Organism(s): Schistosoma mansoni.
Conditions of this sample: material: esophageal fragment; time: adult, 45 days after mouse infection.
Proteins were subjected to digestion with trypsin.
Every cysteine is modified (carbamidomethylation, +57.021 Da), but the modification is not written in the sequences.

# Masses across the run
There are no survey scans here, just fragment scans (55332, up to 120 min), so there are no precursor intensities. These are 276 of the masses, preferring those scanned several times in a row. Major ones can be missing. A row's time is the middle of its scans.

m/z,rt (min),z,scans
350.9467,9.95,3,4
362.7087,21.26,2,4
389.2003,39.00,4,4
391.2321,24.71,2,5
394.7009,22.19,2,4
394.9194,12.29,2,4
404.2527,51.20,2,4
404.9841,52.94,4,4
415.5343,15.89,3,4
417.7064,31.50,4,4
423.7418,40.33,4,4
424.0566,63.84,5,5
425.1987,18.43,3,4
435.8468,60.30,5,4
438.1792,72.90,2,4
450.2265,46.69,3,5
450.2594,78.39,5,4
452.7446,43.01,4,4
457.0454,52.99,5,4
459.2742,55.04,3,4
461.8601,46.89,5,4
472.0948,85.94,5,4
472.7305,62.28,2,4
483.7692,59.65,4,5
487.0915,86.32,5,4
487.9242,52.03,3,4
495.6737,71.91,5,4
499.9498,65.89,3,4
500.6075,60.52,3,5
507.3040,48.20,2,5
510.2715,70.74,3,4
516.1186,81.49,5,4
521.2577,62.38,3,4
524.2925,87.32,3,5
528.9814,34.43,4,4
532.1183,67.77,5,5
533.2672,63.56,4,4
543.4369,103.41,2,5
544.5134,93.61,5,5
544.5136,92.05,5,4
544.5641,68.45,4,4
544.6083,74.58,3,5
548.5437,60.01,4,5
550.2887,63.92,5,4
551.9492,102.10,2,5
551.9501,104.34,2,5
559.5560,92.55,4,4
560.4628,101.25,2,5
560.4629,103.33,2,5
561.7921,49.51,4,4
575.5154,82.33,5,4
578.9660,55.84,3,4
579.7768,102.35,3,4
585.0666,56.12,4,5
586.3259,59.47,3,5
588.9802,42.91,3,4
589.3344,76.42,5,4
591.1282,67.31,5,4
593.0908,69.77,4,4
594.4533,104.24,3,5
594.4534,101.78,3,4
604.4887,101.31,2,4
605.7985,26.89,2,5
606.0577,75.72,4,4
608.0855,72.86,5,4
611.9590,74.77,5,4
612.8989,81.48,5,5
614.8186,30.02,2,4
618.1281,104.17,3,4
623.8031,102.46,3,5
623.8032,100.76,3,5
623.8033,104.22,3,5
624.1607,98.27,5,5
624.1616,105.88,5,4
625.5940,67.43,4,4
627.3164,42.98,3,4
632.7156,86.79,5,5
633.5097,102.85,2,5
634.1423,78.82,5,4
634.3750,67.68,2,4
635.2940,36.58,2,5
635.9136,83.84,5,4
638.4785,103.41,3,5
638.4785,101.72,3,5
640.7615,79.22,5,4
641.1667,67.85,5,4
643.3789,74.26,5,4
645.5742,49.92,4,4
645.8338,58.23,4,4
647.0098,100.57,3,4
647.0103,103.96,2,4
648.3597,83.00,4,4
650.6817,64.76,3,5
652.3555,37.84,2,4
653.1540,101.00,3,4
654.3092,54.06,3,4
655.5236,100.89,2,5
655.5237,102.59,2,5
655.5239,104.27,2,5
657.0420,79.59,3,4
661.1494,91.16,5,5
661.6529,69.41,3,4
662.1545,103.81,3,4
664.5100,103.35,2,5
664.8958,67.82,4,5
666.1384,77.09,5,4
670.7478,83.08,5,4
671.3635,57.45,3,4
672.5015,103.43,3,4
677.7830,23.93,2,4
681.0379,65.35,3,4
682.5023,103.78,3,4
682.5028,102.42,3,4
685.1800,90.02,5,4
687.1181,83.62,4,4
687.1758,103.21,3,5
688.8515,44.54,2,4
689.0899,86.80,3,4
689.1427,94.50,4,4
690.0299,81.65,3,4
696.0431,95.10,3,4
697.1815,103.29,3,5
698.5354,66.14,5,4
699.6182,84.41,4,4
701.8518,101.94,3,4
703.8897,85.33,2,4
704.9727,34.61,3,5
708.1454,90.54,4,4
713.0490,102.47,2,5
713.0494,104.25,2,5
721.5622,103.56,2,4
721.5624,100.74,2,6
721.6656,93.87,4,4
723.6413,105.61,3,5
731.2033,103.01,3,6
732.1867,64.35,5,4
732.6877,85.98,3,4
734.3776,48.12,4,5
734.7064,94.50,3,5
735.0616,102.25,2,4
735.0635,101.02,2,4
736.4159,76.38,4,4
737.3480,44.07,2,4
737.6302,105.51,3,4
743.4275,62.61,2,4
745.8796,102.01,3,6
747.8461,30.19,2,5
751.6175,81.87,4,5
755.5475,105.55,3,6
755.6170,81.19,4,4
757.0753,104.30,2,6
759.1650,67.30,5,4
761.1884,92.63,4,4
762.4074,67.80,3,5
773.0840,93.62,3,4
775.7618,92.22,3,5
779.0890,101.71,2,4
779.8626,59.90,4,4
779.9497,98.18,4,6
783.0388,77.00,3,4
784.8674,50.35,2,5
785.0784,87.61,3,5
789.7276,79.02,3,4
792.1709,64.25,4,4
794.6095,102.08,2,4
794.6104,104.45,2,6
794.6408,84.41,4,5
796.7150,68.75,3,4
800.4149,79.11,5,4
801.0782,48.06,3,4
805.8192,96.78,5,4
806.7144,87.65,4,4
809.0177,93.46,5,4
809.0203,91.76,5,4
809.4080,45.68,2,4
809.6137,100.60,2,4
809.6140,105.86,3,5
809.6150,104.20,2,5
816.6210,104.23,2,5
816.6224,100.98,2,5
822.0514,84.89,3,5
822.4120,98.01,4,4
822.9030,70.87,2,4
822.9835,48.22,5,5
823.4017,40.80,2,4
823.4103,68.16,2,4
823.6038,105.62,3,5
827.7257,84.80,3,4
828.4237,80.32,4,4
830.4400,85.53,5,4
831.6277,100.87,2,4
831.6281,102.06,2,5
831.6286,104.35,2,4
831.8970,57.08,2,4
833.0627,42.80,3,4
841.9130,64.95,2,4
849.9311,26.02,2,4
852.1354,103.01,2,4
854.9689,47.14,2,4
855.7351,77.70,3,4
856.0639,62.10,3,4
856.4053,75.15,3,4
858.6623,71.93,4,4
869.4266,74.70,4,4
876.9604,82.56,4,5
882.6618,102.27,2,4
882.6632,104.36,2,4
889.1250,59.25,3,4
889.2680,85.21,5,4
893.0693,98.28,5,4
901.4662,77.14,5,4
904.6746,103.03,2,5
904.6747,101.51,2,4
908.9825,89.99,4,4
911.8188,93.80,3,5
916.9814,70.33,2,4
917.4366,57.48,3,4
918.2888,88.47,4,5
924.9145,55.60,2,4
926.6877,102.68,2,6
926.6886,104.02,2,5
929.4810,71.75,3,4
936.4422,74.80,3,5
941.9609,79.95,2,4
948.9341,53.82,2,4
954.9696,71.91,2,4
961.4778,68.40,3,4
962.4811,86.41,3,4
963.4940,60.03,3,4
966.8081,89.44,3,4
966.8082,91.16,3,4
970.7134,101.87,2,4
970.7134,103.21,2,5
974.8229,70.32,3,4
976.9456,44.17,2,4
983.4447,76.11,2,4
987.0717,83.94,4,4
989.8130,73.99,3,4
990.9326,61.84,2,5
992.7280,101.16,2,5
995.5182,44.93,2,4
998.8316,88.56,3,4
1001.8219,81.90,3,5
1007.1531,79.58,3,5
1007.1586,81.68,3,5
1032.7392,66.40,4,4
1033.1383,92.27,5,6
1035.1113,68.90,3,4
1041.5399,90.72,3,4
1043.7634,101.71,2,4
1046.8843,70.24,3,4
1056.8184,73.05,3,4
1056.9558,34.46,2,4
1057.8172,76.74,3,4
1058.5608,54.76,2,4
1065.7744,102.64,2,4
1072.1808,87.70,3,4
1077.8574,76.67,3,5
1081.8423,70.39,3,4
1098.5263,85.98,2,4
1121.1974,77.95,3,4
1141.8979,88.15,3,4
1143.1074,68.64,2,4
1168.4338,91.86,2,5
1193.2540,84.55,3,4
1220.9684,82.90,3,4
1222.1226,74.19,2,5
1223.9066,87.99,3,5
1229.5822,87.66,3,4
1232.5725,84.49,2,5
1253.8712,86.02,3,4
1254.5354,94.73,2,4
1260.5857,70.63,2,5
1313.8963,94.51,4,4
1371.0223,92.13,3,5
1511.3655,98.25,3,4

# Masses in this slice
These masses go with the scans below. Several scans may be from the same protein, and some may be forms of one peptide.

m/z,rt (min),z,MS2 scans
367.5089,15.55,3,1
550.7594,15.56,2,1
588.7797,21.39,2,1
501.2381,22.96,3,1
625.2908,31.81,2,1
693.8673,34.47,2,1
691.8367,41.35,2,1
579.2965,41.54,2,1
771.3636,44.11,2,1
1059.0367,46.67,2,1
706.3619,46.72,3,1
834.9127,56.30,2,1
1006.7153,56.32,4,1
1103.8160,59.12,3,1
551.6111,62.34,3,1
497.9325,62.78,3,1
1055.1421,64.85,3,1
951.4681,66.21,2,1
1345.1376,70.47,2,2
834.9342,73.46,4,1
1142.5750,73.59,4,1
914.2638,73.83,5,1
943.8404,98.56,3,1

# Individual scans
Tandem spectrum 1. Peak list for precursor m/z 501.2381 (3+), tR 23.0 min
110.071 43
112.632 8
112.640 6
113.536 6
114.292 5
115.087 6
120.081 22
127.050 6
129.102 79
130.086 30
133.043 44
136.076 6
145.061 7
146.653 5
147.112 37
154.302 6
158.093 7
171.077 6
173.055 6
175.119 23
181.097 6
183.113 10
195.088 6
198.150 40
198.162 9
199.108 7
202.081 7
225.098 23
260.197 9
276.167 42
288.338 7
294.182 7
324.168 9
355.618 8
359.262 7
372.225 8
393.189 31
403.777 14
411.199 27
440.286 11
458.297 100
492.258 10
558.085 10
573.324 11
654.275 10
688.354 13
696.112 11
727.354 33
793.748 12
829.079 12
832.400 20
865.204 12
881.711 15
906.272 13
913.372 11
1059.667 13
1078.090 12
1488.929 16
What it could be: {"VSHSVCSGDDPTIK": 0.99}
From: pseudouridine 5'-phosphatase (G4VJE6)
Peaks accounted for: y4 = 458.297 | y1-H2O = 129.102 | Imm-C(cam) = 133.043 | Imm-H = 110.071 | y1 = 147.112 | y7-H2O = 727.354 | b4-H2O = 393.189 | y1-NH3 = 130.086 | b4 = 411.199 | y8 = 832.400 | y6 = 688.354 | y4-H2O = 440.286 | y5 = 573.324 | b5-H2O = 492.258 | y2 = 260.197 | b3 = 324.168

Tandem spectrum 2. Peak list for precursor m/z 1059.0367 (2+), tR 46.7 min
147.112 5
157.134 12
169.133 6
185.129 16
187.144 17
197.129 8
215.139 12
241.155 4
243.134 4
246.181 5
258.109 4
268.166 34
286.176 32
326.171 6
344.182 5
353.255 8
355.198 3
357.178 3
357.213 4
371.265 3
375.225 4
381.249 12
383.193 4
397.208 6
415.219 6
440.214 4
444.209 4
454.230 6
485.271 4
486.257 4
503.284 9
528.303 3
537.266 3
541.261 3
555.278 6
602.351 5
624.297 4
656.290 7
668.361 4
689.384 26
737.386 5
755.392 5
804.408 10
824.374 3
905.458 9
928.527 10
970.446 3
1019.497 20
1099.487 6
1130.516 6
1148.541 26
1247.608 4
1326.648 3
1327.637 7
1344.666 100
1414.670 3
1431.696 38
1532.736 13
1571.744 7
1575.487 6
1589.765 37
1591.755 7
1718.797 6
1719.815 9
What it could be: {"ALTIEGTSPVENTDSVQEVK": 0.99}
From: Clumping factor A (Fibrinogen-binding protein A) (Fibrinogen receptor A), putative (G4LX87)
Peaks accounted for: y12 = 1344.666 | y13 = 1431.696 | y15 = 1589.765 | b3-H2O = 268.166 | b3 = 286.176 | y6 = 689.384 | y10 = 1148.541 | y9 = 1019.497 | internal LT-CO = 187.144 | b2 = 185.129 | y14 = 1532.736 | b4-H2O = 381.249 | internal LT = 215.139 | a2 = 157.134 | y7 = 804.408 | y8 = 905.458 | y16 13C = 1719.815 | y4 = 503.284 | internal PV = 197.129 | y12-NH3 = 1327.637 | internal PVENTD = 656.290 | y15-H2O = 1571.744 | internal PVE = 326.171 | internal PV-CO = 169.133 | y16 = 1718.797 | y1 = 147.112 | y5 = 602.351 | y2 = 246.181 | b8-H2O = 755.392 | internal TIE = 344.182 | y11 = 1247.608 | internal QE = 258.109 | y4-H2O = 485.271 | y3-H2O = 357.213 | internal VENT = 444.209 | b7-H2O = 668.361 | y4-NH3 = 486.257 | internal PVEN = 440.214 | internal IE = 243.134 | y3 = 375.225 | internal PVENT = 541.261 | internal VQE = 357.178 | b5 = 528.303 | y12-H2O = 1326.648 | y13-NH3 = 1414.670

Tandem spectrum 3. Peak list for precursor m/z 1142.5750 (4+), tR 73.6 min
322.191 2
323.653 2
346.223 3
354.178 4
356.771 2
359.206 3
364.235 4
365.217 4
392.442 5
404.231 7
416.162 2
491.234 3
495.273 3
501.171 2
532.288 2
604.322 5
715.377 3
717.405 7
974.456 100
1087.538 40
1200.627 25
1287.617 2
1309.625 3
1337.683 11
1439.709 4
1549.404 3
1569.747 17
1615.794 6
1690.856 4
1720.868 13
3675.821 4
What it could be: {"APAFTEAEEEREITSERPEVVVFFIPNAAHLIPSEEQWAK": 0.60}
From: Putative p30 dbc protein (G4VSY1), if the peptide is right
Peaks accounted for: y8 = 974.456 | y9 = 1087.538 | y10 = 1200.627 | y11 = 1337.683 | y3 = 404.231 | b29++ = 1615.794 | internal PNAAHL = 604.322 | internal PNAA = 354.178 | internal HLI = 364.235 | y15 = 1690.856 | internal PNAAH = 491.234 | y4 = 532.288

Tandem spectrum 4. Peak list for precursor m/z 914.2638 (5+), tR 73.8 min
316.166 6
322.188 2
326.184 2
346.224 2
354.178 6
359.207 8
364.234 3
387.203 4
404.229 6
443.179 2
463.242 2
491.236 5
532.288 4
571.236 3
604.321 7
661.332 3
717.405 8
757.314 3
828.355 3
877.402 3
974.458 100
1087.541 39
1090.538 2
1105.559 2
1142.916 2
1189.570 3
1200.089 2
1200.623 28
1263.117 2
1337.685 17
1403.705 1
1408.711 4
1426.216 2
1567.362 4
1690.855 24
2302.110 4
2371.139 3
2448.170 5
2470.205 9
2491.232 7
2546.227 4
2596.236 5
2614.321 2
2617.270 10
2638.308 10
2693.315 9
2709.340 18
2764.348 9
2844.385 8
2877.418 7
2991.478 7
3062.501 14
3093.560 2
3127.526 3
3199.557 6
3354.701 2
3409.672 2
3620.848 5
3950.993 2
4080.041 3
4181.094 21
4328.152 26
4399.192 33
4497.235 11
What it could be: {"APAFTEAEEEREITSERPEVVVFFIPNAAHLIPSEEQWAK": 0.90}
From: Putative p30 dbc protein (G4VSY1)
Peaks accounted for: y8 = 974.458 | y9 = 1087.541 | y38 = 4399.192 | y10 = 1200.623 | y37 = 4328.152 | y15 = 1690.855 | y36 = 4181.094 | y11 = 1337.685 | b23 = 2617.270 | b22 = 2470.205 | b24 = 2764.348 | a4 = 359.207 | b25 = 2877.418 | internal PNAAHL = 604.321 | internal PAF = 316.166 | internal PNAA = 354.178 | y3 = 404.229 | internal PNAAH = 491.236 | b4 = 387.203 | y12 = 1408.711 | y4 = 532.288 | internal PSEEQW = 757.314 | internal PSEEQ = 571.236 | b21 = 2371.139 | y5 = 661.332 | y35 = 4080.041 | internal HLI = 364.234 | y7 = 877.402 | y34 = 3950.993 | internal PSEE = 443.179 | internal AHL = 322.188

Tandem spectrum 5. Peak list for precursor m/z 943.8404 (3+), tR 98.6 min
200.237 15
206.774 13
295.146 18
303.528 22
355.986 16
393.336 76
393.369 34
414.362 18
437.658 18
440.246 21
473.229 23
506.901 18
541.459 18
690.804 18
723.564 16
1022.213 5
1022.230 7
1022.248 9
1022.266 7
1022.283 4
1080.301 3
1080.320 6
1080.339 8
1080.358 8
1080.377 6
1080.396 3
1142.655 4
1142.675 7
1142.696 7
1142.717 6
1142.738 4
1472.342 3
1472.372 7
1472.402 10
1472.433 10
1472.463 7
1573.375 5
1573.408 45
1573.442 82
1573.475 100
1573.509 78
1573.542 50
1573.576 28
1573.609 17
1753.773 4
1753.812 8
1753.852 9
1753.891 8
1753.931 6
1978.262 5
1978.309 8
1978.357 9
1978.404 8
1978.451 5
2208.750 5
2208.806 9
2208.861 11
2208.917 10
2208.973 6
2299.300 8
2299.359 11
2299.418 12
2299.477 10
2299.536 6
What it could be: no peptide assigned

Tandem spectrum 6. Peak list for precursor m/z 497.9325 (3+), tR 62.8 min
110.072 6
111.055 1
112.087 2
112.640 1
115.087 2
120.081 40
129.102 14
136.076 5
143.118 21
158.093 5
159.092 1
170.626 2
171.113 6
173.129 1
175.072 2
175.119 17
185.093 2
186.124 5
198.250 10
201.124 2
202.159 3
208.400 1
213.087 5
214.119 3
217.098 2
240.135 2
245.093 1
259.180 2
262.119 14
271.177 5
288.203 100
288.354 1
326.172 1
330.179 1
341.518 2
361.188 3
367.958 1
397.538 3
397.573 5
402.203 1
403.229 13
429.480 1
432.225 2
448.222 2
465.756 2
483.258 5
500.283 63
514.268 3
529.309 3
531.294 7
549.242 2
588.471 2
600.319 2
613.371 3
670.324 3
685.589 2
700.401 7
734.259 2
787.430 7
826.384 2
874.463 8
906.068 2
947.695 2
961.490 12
What it could be: {"GLFNVSSSSLPDLR": 0.99}
From: Putative p30 dbc protein (G4VSY1)
Peaks accounted for: y2 = 288.203 | y4 = 500.283 | Imm-F = 120.081 | a2 = 143.118 | y1 = 175.119 | internal FN = 262.119 | y3 = 403.229 | y9 = 961.490 | y8 = 874.463 | y7 = 787.430 | y6 = 700.401 | b5 = 531.294 | b2 = 171.113 | internal NV-CO = 186.124 | y4-NH3 = 483.258 | y2-NH3 = 271.177 | internal PD = 213.087 | y1-NH3 = 158.093 | y5 = 613.371 | internal NV = 214.119 | b5-NH3 = 514.268 | internal FNV = 361.188 | b6-H2O = 600.319 | Imm-R-NH3 = 112.087 | b4 = 432.225 | internal PD-CO = 185.093 | internal SS = 175.072 | internal FNVS = 448.222 | internal SL = 201.124 | internal SL-CO = 173.129 | internal LPD = 326.172

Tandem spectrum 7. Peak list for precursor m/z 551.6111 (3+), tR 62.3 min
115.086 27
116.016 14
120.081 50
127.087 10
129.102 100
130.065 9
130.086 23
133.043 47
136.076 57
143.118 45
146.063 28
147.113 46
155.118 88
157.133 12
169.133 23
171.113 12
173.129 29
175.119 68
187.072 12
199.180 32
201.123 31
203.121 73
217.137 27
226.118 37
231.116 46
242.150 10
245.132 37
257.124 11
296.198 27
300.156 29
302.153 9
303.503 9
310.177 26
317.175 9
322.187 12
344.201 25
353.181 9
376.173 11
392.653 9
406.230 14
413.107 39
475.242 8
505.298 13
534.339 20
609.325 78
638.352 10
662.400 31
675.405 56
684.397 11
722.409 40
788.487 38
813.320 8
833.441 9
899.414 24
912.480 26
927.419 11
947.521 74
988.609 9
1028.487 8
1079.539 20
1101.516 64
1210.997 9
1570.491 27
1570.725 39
What it could be: {"VMLMACPQLGELYK": 0.99}
From: Putative p30 dbc protein (G4VSY1)
Peaks accounted for: y1-H2O = 129.102 | y5 = 609.325 | y8 = 947.521 | a2 = 203.121 | Imm-Y = 136.076 | Imm-C(cam) = 133.043 | y1 = 147.113 | b2 = 231.116 | y6 = 722.409 | internal LGE = 300.156 | y2 = 310.177 | b3 = 344.201 | y1-NH3 = 130.086 | y3-NH3 = 406.230 | internal MLM = 376.173 | internal PQLGEL = 638.352 | y7-NH3 = 833.441 | b4 = 475.242

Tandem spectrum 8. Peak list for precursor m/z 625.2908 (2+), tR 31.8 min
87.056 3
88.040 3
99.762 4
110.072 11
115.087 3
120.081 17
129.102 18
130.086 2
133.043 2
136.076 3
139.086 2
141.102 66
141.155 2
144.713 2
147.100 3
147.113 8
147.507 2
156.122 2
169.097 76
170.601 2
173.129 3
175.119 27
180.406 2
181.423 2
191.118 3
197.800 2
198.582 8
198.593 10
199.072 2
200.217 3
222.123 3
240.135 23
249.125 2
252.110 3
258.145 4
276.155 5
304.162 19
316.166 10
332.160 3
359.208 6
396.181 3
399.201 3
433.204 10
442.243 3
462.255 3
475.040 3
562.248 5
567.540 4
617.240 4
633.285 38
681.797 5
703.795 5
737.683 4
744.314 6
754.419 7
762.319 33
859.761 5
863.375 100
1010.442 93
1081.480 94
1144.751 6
Relative to scan 4, this peptide measures about 3317.72 Da lighter. Shifted by that mass: that scan's y34 to 633.285 (y5 here), y36 to 863.375 (y7 here), y37 to 1010.442 (y8 here), y38 to 1081.480 (y9 here).
What it could be: {"APAFTEAEEER": 0.99}
From: Putative p30 dbc protein (G4VSY1)
Peaks accounted for: y7 = 863.375 | y9 = 1081.480 | y8 = 1010.442 | b2 = 169.097 | a2 = 141.102 | y5 = 633.285 | y1 = 175.119 | b3 = 240.135 | y2 = 304.162 | Imm-F = 120.081 | y3 = 433.204 | internal PAF = 316.166 | y6-H2O = 744.314 | y4 = 562.248 | b3-H2O = 222.123 | internal FT = 249.125

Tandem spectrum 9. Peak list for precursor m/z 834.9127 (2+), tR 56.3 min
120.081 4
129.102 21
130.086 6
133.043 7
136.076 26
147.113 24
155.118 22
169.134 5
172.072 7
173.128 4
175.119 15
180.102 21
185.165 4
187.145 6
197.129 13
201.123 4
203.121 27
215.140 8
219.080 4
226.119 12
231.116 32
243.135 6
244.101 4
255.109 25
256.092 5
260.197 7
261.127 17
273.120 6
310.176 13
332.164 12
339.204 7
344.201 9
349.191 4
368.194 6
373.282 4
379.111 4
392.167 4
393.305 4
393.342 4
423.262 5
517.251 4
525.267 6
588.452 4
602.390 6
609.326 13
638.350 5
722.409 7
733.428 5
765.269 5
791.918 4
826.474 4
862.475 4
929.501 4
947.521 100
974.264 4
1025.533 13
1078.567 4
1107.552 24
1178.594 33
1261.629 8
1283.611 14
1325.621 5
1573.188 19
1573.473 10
Compared with scan 7, this peptide measures about 16.00 Da heavier. Recurring here: scan 7's b2, b3, y1, y2, y5, y6 and y8.
What it could be: {"VMLM(ox)ACPQLGELYK": 0.99}
From: Putative p30 dbc protein (G4VSY1)
Peaks accounted for: y8 = 947.521 | y10 = 1178.594 | b2 = 231.116 | a2 = 203.121 | Imm-Y = 136.076 | y9 = 1107.552 | y1 = 147.113 | y1-H2O = 129.102 | internal LM(ox) = 261.127 | y5 = 609.326 | y2 = 310.176 | internal PQ = 226.119 | internal LM(ox)A = 332.164 | b3 = 344.201 | internal EL-CO = 215.140 | y11-CH4SO = 1261.629 | y6 = 722.409 | internal PQL = 339.204 | Imm-C(cam) = 133.043 | y1-NH3 = 130.086 | internal EL = 243.135 | internal PQLGE = 525.267 | y11 = 1325.621 | internal PQLGEL = 638.350 | y3 = 423.262 | internal MLM(ox) = 392.167 | internal M(ox)AC = 379.111 | internal M(ox)A = 219.080

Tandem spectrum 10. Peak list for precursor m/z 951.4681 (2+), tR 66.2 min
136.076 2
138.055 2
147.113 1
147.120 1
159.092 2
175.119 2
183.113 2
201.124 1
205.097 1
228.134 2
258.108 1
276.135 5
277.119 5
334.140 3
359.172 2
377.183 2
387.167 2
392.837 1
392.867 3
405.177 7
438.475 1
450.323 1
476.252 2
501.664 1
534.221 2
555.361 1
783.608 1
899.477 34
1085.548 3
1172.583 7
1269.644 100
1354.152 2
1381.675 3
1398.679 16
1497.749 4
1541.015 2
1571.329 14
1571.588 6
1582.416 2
What it could be: {"AGFEVEPSWPCSGPLLR": 0.99}
From: alpha-1,2-Mannosidase (A0A5K4F5Q0)
Peaks accounted for: y11 = 1269.644 | y8 = 899.477 | y12 = 1398.679 | b4 = 405.177 | y10 = 1172.583 | b3 = 276.135 | internal FE = 277.119 | y13 = 1497.749 | internal GFE = 334.140 | y9 = 1085.548 | Imm-W = 159.092 | a4 = 377.183 | y1 = 175.119 | b4-H2O = 387.167 | internal GF = 205.097 | y5 = 555.361

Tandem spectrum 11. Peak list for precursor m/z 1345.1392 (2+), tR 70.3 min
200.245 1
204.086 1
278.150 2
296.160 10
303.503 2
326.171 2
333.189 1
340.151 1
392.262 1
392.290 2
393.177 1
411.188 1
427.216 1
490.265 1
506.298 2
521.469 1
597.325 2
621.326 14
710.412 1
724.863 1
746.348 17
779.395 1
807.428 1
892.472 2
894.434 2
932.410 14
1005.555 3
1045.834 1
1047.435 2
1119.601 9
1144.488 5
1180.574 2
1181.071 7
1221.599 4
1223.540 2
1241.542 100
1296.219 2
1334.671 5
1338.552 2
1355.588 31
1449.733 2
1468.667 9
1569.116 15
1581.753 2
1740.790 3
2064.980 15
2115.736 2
What it could be: {"DVDPPTPLDSALLNPPDADYSYSAR": 0.90}
From: Putative p30 dbc protein (G4VSY1)
Peaks accounted for: y11 = 1241.542 | y12 = 1355.588 | y6 = 746.348 | y19 = 2064.980 | internal PPTPLD = 621.326 | y8 = 932.410 | internal PPT = 296.160 | y13 = 1468.667 | y10 = 1144.488 | b13 = 1334.671 | b12 = 1221.599 | internal PLD = 326.171 | y9 = 1047.435 | internal PPTPL = 506.298 | internal PLDSAL = 597.325 | internal PPT-H2O = 278.150 | y22++ = 1180.574 | y12-NH3 = 1338.552 | y14 = 1581.753 | y11-H2O = 1223.540 | internal TPLD = 427.216 | internal DPPT = 411.188 | y3 = 333.189

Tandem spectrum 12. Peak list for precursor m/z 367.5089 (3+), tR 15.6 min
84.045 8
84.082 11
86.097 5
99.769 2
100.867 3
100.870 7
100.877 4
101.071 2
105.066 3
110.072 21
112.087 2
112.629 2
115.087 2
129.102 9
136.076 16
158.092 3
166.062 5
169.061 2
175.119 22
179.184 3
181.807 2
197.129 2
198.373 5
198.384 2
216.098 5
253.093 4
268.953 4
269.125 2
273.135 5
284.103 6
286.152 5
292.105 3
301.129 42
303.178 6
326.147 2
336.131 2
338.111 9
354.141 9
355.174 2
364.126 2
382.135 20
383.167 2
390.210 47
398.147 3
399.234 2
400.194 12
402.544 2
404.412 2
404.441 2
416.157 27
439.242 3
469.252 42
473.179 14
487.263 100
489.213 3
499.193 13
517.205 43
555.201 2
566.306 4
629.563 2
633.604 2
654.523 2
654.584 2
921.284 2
What it could be: {"YHDTPPSQR": 0.99}
From: Putative p30 dbc protein (G4VSY1)
Peaks accounted for: y4 = 487.263 | y3 = 390.210 | b4 = 517.205 | y4-H2O = 469.252 | b2 = 301.129 | b3 = 416.157 | y1 = 175.119 | Imm-H = 110.072 | Imm-Y = 136.076 | b4-H2O = 499.193 | internal HDT = 354.141 | Imm-Q-NH3 = 84.045 | y2 = 303.178 | a2 = 273.135 | y2-NH3 = 286.152 | internal SQ = 216.098 | internal HD = 253.093 | y5-H2O = 566.306 | b3-H2O = 398.147 | y1-NH3 = 158.092 | a4 = 489.213 | Imm-R-NH3 = 112.087 | Imm-Q = 101.071 | internal HDT-H2O = 336.131

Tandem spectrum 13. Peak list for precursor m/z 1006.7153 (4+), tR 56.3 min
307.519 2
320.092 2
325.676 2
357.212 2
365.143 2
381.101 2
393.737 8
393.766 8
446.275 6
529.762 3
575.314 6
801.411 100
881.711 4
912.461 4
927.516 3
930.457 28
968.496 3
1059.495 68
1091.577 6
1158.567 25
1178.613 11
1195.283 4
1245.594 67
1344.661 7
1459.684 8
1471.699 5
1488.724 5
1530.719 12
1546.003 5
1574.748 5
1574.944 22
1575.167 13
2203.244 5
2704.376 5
What it could be: {"QLTVEKVEDESMVEQQDGDM(ox)SVADVSVEEPEESIAR": 0.85}
From: Putative p30 dbc protein (G4VSY1)
Peaks accounted for: y7 = 801.411 | y9 = 1059.495 | y11 = 1245.594 | y8 = 930.457 | y10 = 1158.567 | y14 = 1530.719 | y13 = 1459.684 | y12 = 1344.661 | y4 = 446.275 | y5 = 575.314 | b13 = 1488.724 | b13-NH3 = 1471.699 | b8 = 927.516 | internal VEK = 357.212 | internal GDM(ox) = 320.092

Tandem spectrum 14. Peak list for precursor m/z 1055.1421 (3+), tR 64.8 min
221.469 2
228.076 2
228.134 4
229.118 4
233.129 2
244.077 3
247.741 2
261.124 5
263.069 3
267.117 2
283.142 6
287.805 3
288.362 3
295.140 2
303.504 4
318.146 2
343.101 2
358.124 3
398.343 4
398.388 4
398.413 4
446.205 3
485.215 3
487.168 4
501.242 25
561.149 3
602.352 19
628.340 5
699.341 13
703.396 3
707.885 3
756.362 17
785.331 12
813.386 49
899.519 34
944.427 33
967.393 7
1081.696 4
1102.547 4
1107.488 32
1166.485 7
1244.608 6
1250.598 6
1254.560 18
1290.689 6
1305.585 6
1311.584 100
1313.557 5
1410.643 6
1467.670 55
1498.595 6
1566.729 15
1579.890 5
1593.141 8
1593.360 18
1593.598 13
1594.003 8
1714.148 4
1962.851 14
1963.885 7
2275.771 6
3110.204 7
What it could be: {"NAPYGGAGGGGSGYMGSGVVGVGFYMGGPTPNDR": 0.90}
From: Putative p30 dbc protein (G4VSY1)
Peaks accounted for: y12 = 1311.584 | y14 = 1467.670 | y8 = 813.386 | y9 = 944.427 | y10 = 1107.488 | y4 = 501.242 | y11 = 1254.560 | y7 = 756.362 | y15 = 1566.729 | y6 = 699.341 | b10-NH3 = 785.331 | b14 = 1166.485 | y13 = 1410.643 | b3 = 283.142 | b18 = 1498.595 | internal PY = 261.124 | b4 = 446.205 | b5-H2O = 485.215 | internal PY-CO = 233.129 | internal PYG = 318.146

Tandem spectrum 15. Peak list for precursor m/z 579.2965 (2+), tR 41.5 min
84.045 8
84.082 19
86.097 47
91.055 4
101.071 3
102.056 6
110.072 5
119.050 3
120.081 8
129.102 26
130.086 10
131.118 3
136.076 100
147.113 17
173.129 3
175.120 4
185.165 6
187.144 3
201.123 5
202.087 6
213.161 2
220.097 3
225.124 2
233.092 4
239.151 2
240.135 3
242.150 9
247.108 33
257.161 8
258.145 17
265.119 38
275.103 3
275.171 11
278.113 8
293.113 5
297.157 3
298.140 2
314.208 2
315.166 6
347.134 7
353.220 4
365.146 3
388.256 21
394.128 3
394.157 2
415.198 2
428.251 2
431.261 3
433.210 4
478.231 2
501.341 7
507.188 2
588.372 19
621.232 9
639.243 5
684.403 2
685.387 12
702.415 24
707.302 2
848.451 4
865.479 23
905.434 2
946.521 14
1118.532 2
What it could be: {"EYYNSILQK": 0.99}
From: Putative p30 dbc protein (G4VSY1)
Peaks accounted for: Imm-Y = 136.076 | Imm-L/I = 86.097 | a2 = 265.119 | y1-H2O = 129.102 | y6 = 702.415 | y7 = 865.479 | y3 = 388.256 | y5 = 588.372 | Imm-K-NH3 = 84.082 | y1 = 147.113 | y2-NH3 = 258.145 | y6-NH3 = 685.387 | y2 = 275.171 | y1-NH3 = 130.086 | internal LQ = 242.150 | y2-H2O = 257.161 | Imm-E-H2O = 84.045 | internal YN = 278.113 | y4 = 501.341 | internal YNS-H2O = 347.134 | internal NSI = 315.166 | a1 = 102.056 | internal SI = 201.123 | b2 = 293.113 | b5-H2O = 639.243 | y7-NH3 = 848.451 | Imm-Q = 101.071 | b2-H2O = 275.103 | internal NSI-H2O = 297.157 | internal YNS = 365.146 | internal SI-CO = 173.129 | internal NSIL = 428.251 | y6-H2O = 684.403 | internal SIL = 314.208 | internal YNSI = 478.231

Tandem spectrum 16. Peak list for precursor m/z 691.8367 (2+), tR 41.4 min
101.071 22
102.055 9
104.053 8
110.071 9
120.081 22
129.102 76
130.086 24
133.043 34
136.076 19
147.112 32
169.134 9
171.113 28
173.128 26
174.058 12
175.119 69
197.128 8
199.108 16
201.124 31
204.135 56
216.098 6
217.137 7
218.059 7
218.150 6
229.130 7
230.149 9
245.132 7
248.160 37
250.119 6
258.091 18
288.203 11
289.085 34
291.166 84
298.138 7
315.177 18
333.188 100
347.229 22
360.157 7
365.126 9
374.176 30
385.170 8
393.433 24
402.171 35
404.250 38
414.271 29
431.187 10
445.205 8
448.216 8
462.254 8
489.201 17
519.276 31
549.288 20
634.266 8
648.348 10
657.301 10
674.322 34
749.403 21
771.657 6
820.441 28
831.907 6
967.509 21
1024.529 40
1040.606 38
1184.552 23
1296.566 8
What it could be: {"TPCGFATVSDVTK": 0.99}
From: alpha-1,2-Mannosidase (A0A5K4F5Q0)
Peaks accounted for: y1-H2O = 129.102 | y10 = 1024.529 | y2 = 248.160 | Imm-C(cam) = 133.043 | y1 = 147.112 | y8 = 820.441 | a2 = 171.113 | y1-NH3 = 130.086 | y11 = 1184.552 | y3 = 347.229 | Imm-F = 120.081 | y7 = 749.403 | y9 = 967.509 | y5 = 549.288 | b2 = 199.108 | internal CGF = 365.126 | y2-H2O = 230.149 | b6 = 634.266 | y4 = 462.254

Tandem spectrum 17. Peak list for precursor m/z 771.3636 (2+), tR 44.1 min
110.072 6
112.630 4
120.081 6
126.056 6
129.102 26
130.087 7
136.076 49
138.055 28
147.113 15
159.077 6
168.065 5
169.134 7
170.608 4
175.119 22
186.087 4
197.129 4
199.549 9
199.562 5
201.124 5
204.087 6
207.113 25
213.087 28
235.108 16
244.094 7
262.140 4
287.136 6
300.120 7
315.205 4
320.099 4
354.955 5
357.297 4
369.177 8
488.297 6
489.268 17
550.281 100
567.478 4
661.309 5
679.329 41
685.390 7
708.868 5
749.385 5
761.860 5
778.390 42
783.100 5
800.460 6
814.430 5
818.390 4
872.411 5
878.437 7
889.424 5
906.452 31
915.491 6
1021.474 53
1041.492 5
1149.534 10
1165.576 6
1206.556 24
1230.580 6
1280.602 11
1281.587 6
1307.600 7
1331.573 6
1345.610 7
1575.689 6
What it could be: {"YATGQDQVEPMFR": 0.90}
From: Protein argonaute-1 (A0A3Q0KUG5)
Peaks accounted for: y4 = 550.281 | y8 = 1021.474 | Imm-Y = 136.076 | y6 = 778.390 | y5 = 679.329 | y7 = 906.452 | a2 = 207.113 | y10 = 1206.556 | y1 = 175.119 | b2 = 235.108 | y9 = 1149.534 | y11 = 1307.600 | internal QD = 244.094 | internal TGQ = 287.136 | Imm-F = 120.081 | internal TG = 159.077 | y5-H2O = 661.309 | y7-NH3 = 889.424 | internal GQ = 186.087

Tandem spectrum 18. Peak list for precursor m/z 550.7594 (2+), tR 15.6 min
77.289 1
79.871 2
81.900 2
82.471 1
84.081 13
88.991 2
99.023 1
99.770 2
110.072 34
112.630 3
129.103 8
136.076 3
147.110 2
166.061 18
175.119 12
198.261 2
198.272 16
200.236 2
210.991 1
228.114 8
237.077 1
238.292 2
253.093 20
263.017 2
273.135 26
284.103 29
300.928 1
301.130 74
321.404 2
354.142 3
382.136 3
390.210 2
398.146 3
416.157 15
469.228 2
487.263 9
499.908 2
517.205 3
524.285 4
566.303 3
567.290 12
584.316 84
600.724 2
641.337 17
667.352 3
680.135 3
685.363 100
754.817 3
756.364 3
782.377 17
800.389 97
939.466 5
The same neutral mass as scan 12, at another charge and at about the same time. The peaks in common include scan 12's b2, b3, b4, y1, y3 and y4.
What it could be: {"YHDTPPSQR": 0.99}
From: Putative p30 dbc protein (G4VSY1)
Peaks accounted for: y6 = 685.363 | y7 = 800.389 | y5 = 584.316 | b2 = 301.130 | Imm-H = 110.072 | a2 = 273.135 | internal HD = 253.093 | y7-H2O = 782.377 | b3 = 416.157 | y5-NH3 = 567.290 | y1 = 175.119 | y4 = 487.263 | b3-H2O = 398.146 | b4 = 517.205 | internal HDT = 354.142 | Imm-Y = 136.076 | y6-H2O = 667.352 | y5-H2O = 566.303 | y3 = 390.210 | y8++ = 469.228

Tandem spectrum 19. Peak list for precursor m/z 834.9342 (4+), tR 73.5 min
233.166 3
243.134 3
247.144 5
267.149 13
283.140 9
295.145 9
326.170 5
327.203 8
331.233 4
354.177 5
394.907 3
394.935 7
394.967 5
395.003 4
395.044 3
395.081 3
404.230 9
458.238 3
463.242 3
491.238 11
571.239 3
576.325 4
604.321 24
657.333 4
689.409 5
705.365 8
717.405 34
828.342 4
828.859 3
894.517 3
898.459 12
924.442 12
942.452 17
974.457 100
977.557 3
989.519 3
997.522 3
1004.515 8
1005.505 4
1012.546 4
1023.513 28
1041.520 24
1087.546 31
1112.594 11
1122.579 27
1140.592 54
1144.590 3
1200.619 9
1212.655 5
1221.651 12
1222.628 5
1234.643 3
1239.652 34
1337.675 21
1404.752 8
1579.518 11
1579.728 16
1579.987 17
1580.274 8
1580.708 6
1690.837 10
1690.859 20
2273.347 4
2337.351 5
Against scan 4, the neutral mass is about 1230.57 Da lighter. Recurring here: scan 4's y3, y8, y9, y10, y11 and y15. Moved by the same mass: that scan's b22 to 1239.652 (b11 here).
What it could be: {"EITSERPEVVVFFIPNAAHLIPSEEQWAK": 0.90}
From: Putative p30 dbc protein (G4VSY1)
Peaks accounted for: y8 = 974.457 | b10 = 1140.592 | b11 = 1239.652 | y9 = 1087.546 | b9-H2O = 1023.513 | b10-H2O = 1122.579 | b9 = 1041.520 | internal PNAAHL = 604.321 | y11 = 1337.675 | y15 = 1690.859 | b8 = 942.452 | internal FF-CO = 267.149 | b11-H2O = 1221.651 | b8-H2O = 924.442 | internal PNAAH = 491.238 | a10 = 1112.594 | internal FF = 295.145 | y10 = 1200.619 | internal PNA = 283.140 | y3 = 404.230 | b11-NH3 = 1222.628 | internal PNAA = 354.177 | b3-H2O = 326.170 | internal VF = 247.144 | internal PSEEQ = 571.239 | b2 = 243.134

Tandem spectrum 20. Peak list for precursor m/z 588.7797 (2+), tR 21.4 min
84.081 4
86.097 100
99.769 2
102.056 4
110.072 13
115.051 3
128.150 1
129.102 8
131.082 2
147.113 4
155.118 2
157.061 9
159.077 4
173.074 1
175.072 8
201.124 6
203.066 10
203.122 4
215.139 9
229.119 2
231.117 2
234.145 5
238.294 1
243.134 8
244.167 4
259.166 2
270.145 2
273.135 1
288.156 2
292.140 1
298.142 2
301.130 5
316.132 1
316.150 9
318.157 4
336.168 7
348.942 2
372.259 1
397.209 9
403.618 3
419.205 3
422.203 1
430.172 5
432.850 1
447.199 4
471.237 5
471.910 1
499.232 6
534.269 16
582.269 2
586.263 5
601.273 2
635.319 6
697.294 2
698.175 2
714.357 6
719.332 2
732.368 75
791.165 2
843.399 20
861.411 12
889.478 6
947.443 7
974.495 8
What it could be: {"SDIEPTHYSK": 0.99}
From: Putative p30 dbc protein (G4VSY1)
Peaks accounted for: Imm-L/I = 86.097 | y6 = 732.368 | y7-H2O = 843.399 | y4 = 534.269 | Imm-H = 110.072 | y7 = 861.411 | b2 = 203.066 | b3 = 316.150 | internal IE-CO = 215.139 | y3 = 397.209 | y8 = 974.495 | internal IE = 243.134 | a2 = 175.072 | y1-H2O = 129.102 | internal PTH = 336.168 | y5 = 635.319 | internal DI-CO = 201.124 | y6-H2O = 714.357 | internal PTHY = 499.232 | internal HY = 301.130 | internal PTHYS = 586.263 | y2 = 234.145 | Imm-K-NH3 = 84.081 | Imm-E = 102.056 | y5++ = 318.157 | y1 = 147.113 | internal DI = 229.119 | b3-H2O = 298.142 | a3 = 288.156 | internal HY-CO = 273.135 | y7-H2O++ = 422.203

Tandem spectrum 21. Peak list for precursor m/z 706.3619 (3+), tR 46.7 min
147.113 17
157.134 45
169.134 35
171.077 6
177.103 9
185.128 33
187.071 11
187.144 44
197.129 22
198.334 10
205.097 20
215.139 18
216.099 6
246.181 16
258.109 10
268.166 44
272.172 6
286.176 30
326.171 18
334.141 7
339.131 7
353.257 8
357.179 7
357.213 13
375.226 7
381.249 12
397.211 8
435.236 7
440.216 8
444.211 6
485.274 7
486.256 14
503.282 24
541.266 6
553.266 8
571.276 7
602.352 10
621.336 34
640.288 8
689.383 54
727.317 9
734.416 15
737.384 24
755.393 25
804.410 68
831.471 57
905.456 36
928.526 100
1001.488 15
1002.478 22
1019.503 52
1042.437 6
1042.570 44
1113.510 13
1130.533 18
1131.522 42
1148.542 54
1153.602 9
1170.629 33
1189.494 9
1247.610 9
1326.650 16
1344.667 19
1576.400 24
The same neutral mass as scan 2, at another charge and at about the same time. Shared peaks include scan 2's y5, y6, y7, y8, y9, y10, y11 and y12.
What it could be: {"ALTIEGTSPVENTDSVQEVK": 0.99}
From: Clumping factor A (Fibrinogen-binding protein A) (Fibrinogen receptor A), putative (G4LX87)
Peaks accounted for: y7 = 804.410 | y10 = 1148.542 | y6 = 689.383 | y9 = 1019.503 | a2 = 157.134 | b3-H2O = 268.166 | internal LT-CO = 187.144 | y10-NH3 = 1131.522 | y8 = 905.456 | internal PV-CO = 169.134 | b2 = 185.128 | b3 = 286.176 | b8-H2O = 755.393 | y4 = 503.282 | y9-NH3 = 1002.478 | internal PV = 197.129 | y12 = 1344.667 | y10-H2O = 1130.533 | internal PVE = 326.171 | internal LT = 215.139 | y1 = 147.113 | y12-H2O = 1326.650 | y2 = 246.181 | y9-H2O = 1001.488 | y4-NH3 = 486.256 | y3-H2O = 357.213 | b4-H2O = 381.249 | internal EG = 187.071 | internal QE = 258.109 | y5 = 602.352 | y11 = 1247.610 | internal PVEN = 440.216 | internal VQE = 357.179 | y3 = 375.226 | y4-H2O = 485.274 | internal NT = 216.099 | internal PVENT = 541.266 | internal VENT = 444.211
Apparently also in the isolation window: FGEESPYHQNPPLSVYPR, 3+, precursor 706.34. Ions: b2 = 205.097 | y2 = 272.172 | b3 = 334.141 | y3 = 435.236 | y5 = 621.336 | y6 = 734.416 | y7 = 831.471 | y8 = 928.526 | y9 = 1042.570 | y10 = 1170.629 | b10 = 1189.494

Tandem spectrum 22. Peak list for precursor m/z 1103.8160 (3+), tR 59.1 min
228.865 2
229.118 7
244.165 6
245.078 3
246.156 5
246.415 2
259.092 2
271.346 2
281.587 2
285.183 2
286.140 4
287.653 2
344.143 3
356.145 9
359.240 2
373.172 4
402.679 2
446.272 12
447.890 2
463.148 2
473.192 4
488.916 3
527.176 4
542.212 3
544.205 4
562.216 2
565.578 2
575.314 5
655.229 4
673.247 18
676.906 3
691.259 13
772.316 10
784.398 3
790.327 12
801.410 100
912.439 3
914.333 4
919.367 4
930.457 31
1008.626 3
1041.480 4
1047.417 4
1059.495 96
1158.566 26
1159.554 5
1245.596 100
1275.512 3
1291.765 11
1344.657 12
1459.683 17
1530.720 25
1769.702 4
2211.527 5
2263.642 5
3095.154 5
Against scan 13, the neutral mass is about 714.41 Da lighter. Recurring here: that scan's y7, y8, y9, y10, y11, y12, y13 and y14.
What it could be: {"VEDESMVEQQDGDMSVADVSVEEPEESIAR": 0.99}
From: Putative p30 dbc protein (G4VSY1)
Peaks accounted for: y7 = 801.410 | y11 = 1245.596 | y9 = 1059.495 | y8 = 930.457 | y10 = 1158.566 | y14 = 1530.720 | b6-H2O = 673.247 | y13 = 1459.683 | b6 = 691.259 | y12 = 1344.657 | b7 = 790.327 | y4 = 446.272 | b7-H2O = 772.316 | internal EEP = 356.145 | b2 = 229.118 | y5 = 575.314 | y2 = 246.156 | internal VAD = 286.140 | internal SVAD = 373.172 | b8 = 919.367 | b4 = 473.192 | y9-H2O = 1041.480 | internal ED = 245.078 | y8-H2O = 912.439 | b3 = 344.143 | b5-H2O = 542.212 | internal DESM = 463.148 | internal EE = 259.092 | y3 = 359.240

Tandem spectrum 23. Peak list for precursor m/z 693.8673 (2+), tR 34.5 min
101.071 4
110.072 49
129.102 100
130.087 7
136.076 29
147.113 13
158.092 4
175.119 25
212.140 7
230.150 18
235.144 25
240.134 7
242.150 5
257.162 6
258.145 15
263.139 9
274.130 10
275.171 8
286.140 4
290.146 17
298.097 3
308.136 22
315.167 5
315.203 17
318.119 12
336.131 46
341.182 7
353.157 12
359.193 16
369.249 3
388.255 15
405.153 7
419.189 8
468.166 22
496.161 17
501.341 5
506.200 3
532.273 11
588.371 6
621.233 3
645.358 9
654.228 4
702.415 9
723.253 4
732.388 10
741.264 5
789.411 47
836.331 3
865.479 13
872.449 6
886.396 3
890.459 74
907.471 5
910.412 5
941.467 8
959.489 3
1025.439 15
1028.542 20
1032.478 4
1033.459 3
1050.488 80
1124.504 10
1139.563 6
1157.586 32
Against scan 15, this peptide measures about 229.14 Da heavier. Recurring here: that scan's y1, y2, y3, y4, y5, y6 and y7.
What it could be: {"TKEYYNSILQK": 0.99}
From: Putative p30 dbc protein (G4VSY1)
Peaks accounted for: y1-H2O = 129.102 | y9 = 1157.586 | Imm-Y = 136.076 | y8 = 1028.542 | b2 = 230.150 | b3 = 359.193 | y2-NH3 = 258.145 | y3 = 388.255 | y7 = 865.479 | y1 = 147.113 | y6 = 702.415 | y2 = 275.171 | y1-NH3 = 130.087 | b3-H2O = 341.182 | b2-H2O = 212.140 | y2-H2O = 257.162 | y5 = 588.371 | y4 = 501.341 | internal NSI = 315.167 | Imm-Q = 101.071 | b7 = 886.396

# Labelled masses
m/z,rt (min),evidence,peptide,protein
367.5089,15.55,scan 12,YHDTPPSQR,Putative p30 dbc protein (G4VSY1)
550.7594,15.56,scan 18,YHDTPPSQR,Putative p30 dbc protein (G4VSY1)
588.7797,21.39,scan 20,SDIEPTHYSK,Putative p30 dbc protein (G4VSY1)
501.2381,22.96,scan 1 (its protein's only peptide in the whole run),VSHSVCSGDDPTIK,pseudouridine 5'-phosphatase (G4VJE6) (rests on one peptide)
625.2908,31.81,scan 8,APAFTEAEEER,Putative p30 dbc protein (G4VSY1)
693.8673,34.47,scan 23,TKEYYNSILQK,Putative p30 dbc protein (G4VSY1)
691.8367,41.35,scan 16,TPCGFATVSDVTK,"alpha-1,2-Mannosidase (A0A5K4F5Q0)"
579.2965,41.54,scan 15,EYYNSILQK,Putative p30 dbc protein (G4VSY1)
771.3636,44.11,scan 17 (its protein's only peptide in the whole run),YATGQDQVEPMFR,Protein argonaute-1 (A0A3Q0KUG5) (rests on one peptide)
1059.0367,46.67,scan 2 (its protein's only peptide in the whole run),ALTIEGTSPVENTDSVQEVK,"Clumping factor A (Fibrinogen-binding protein A) (Fibrinogen receptor A), putative (G4LX87) (rests on one peptide)"
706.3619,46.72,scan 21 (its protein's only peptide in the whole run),ALTIEGTSPVENTDSVQEVK,"Clumping factor A (Fibrinogen-binding protein A) (Fibrinogen receptor A), putative (G4LX87) (rests on one peptide)"
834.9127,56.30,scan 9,VMLM(ox)ACPQLGELYK,Putative p30 dbc protein (G4VSY1)
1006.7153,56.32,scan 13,QLTVEKVEDESMVEQQDGDM(ox)SVADVSVEEPEESIAR,Putative p30 dbc protein (G4VSY1)
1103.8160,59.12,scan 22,VEDESMVEQQDGDMSVADVSVEEPEESIAR,Putative p30 dbc protein (G4VSY1)
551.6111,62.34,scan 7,VMLMACPQLGELYK,Putative p30 dbc protein (G4VSY1)
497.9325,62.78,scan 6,GLFNVSSSSLPDLR,Putative p30 dbc protein (G4VSY1)
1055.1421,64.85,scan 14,NAPYGGAGGGGSGYMGSGVVGVGFYMGGPTPNDR,Putative p30 dbc protein (G4VSY1)
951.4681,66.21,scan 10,AGFEVEPSWPCSGPLLR,"alpha-1,2-Mannosidase (A0A5K4F5Q0)"
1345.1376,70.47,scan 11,DVDPPTPLDSALLNPPDADYSYSAR,Putative p30 dbc protein (G4VSY1)
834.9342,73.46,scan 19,EITSERPEVVVFFIPNAAHLIPSEEQWAK,Putative p30 dbc protein (G4VSY1)
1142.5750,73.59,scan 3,APAFTEAEEEREITSERPEVVVFFIPNAAHLIPSEEQWAK (uncertain),"Putative p30 dbc protein (G4VSY1), if the peptide is right"
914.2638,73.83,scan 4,APAFTEAEEEREITSERPEVVVFFIPNAAHLIPSEEQWAK,Putative p30 dbc protein (G4VSY1)
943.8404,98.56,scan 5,no label,-

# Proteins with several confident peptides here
- Scans 4, 6, 7, 8, 9, 11, 12, 13, 14, 15, 18, 19, 20, 22 and 23: 13 peptides of Putative p30 dbc protein (G4VSY1). These scans cover residues 8-41, 89-97, 120-133, 176-214 and 308-404 of its 880 residues. Scan 3 may belong here too.
- Scans 10 and 16: 2 peptides of alpha-1,2-Mannosidase (A0A5K4F5Q0). These scans cover residues 128-144 and 399-411 of its 636 residues.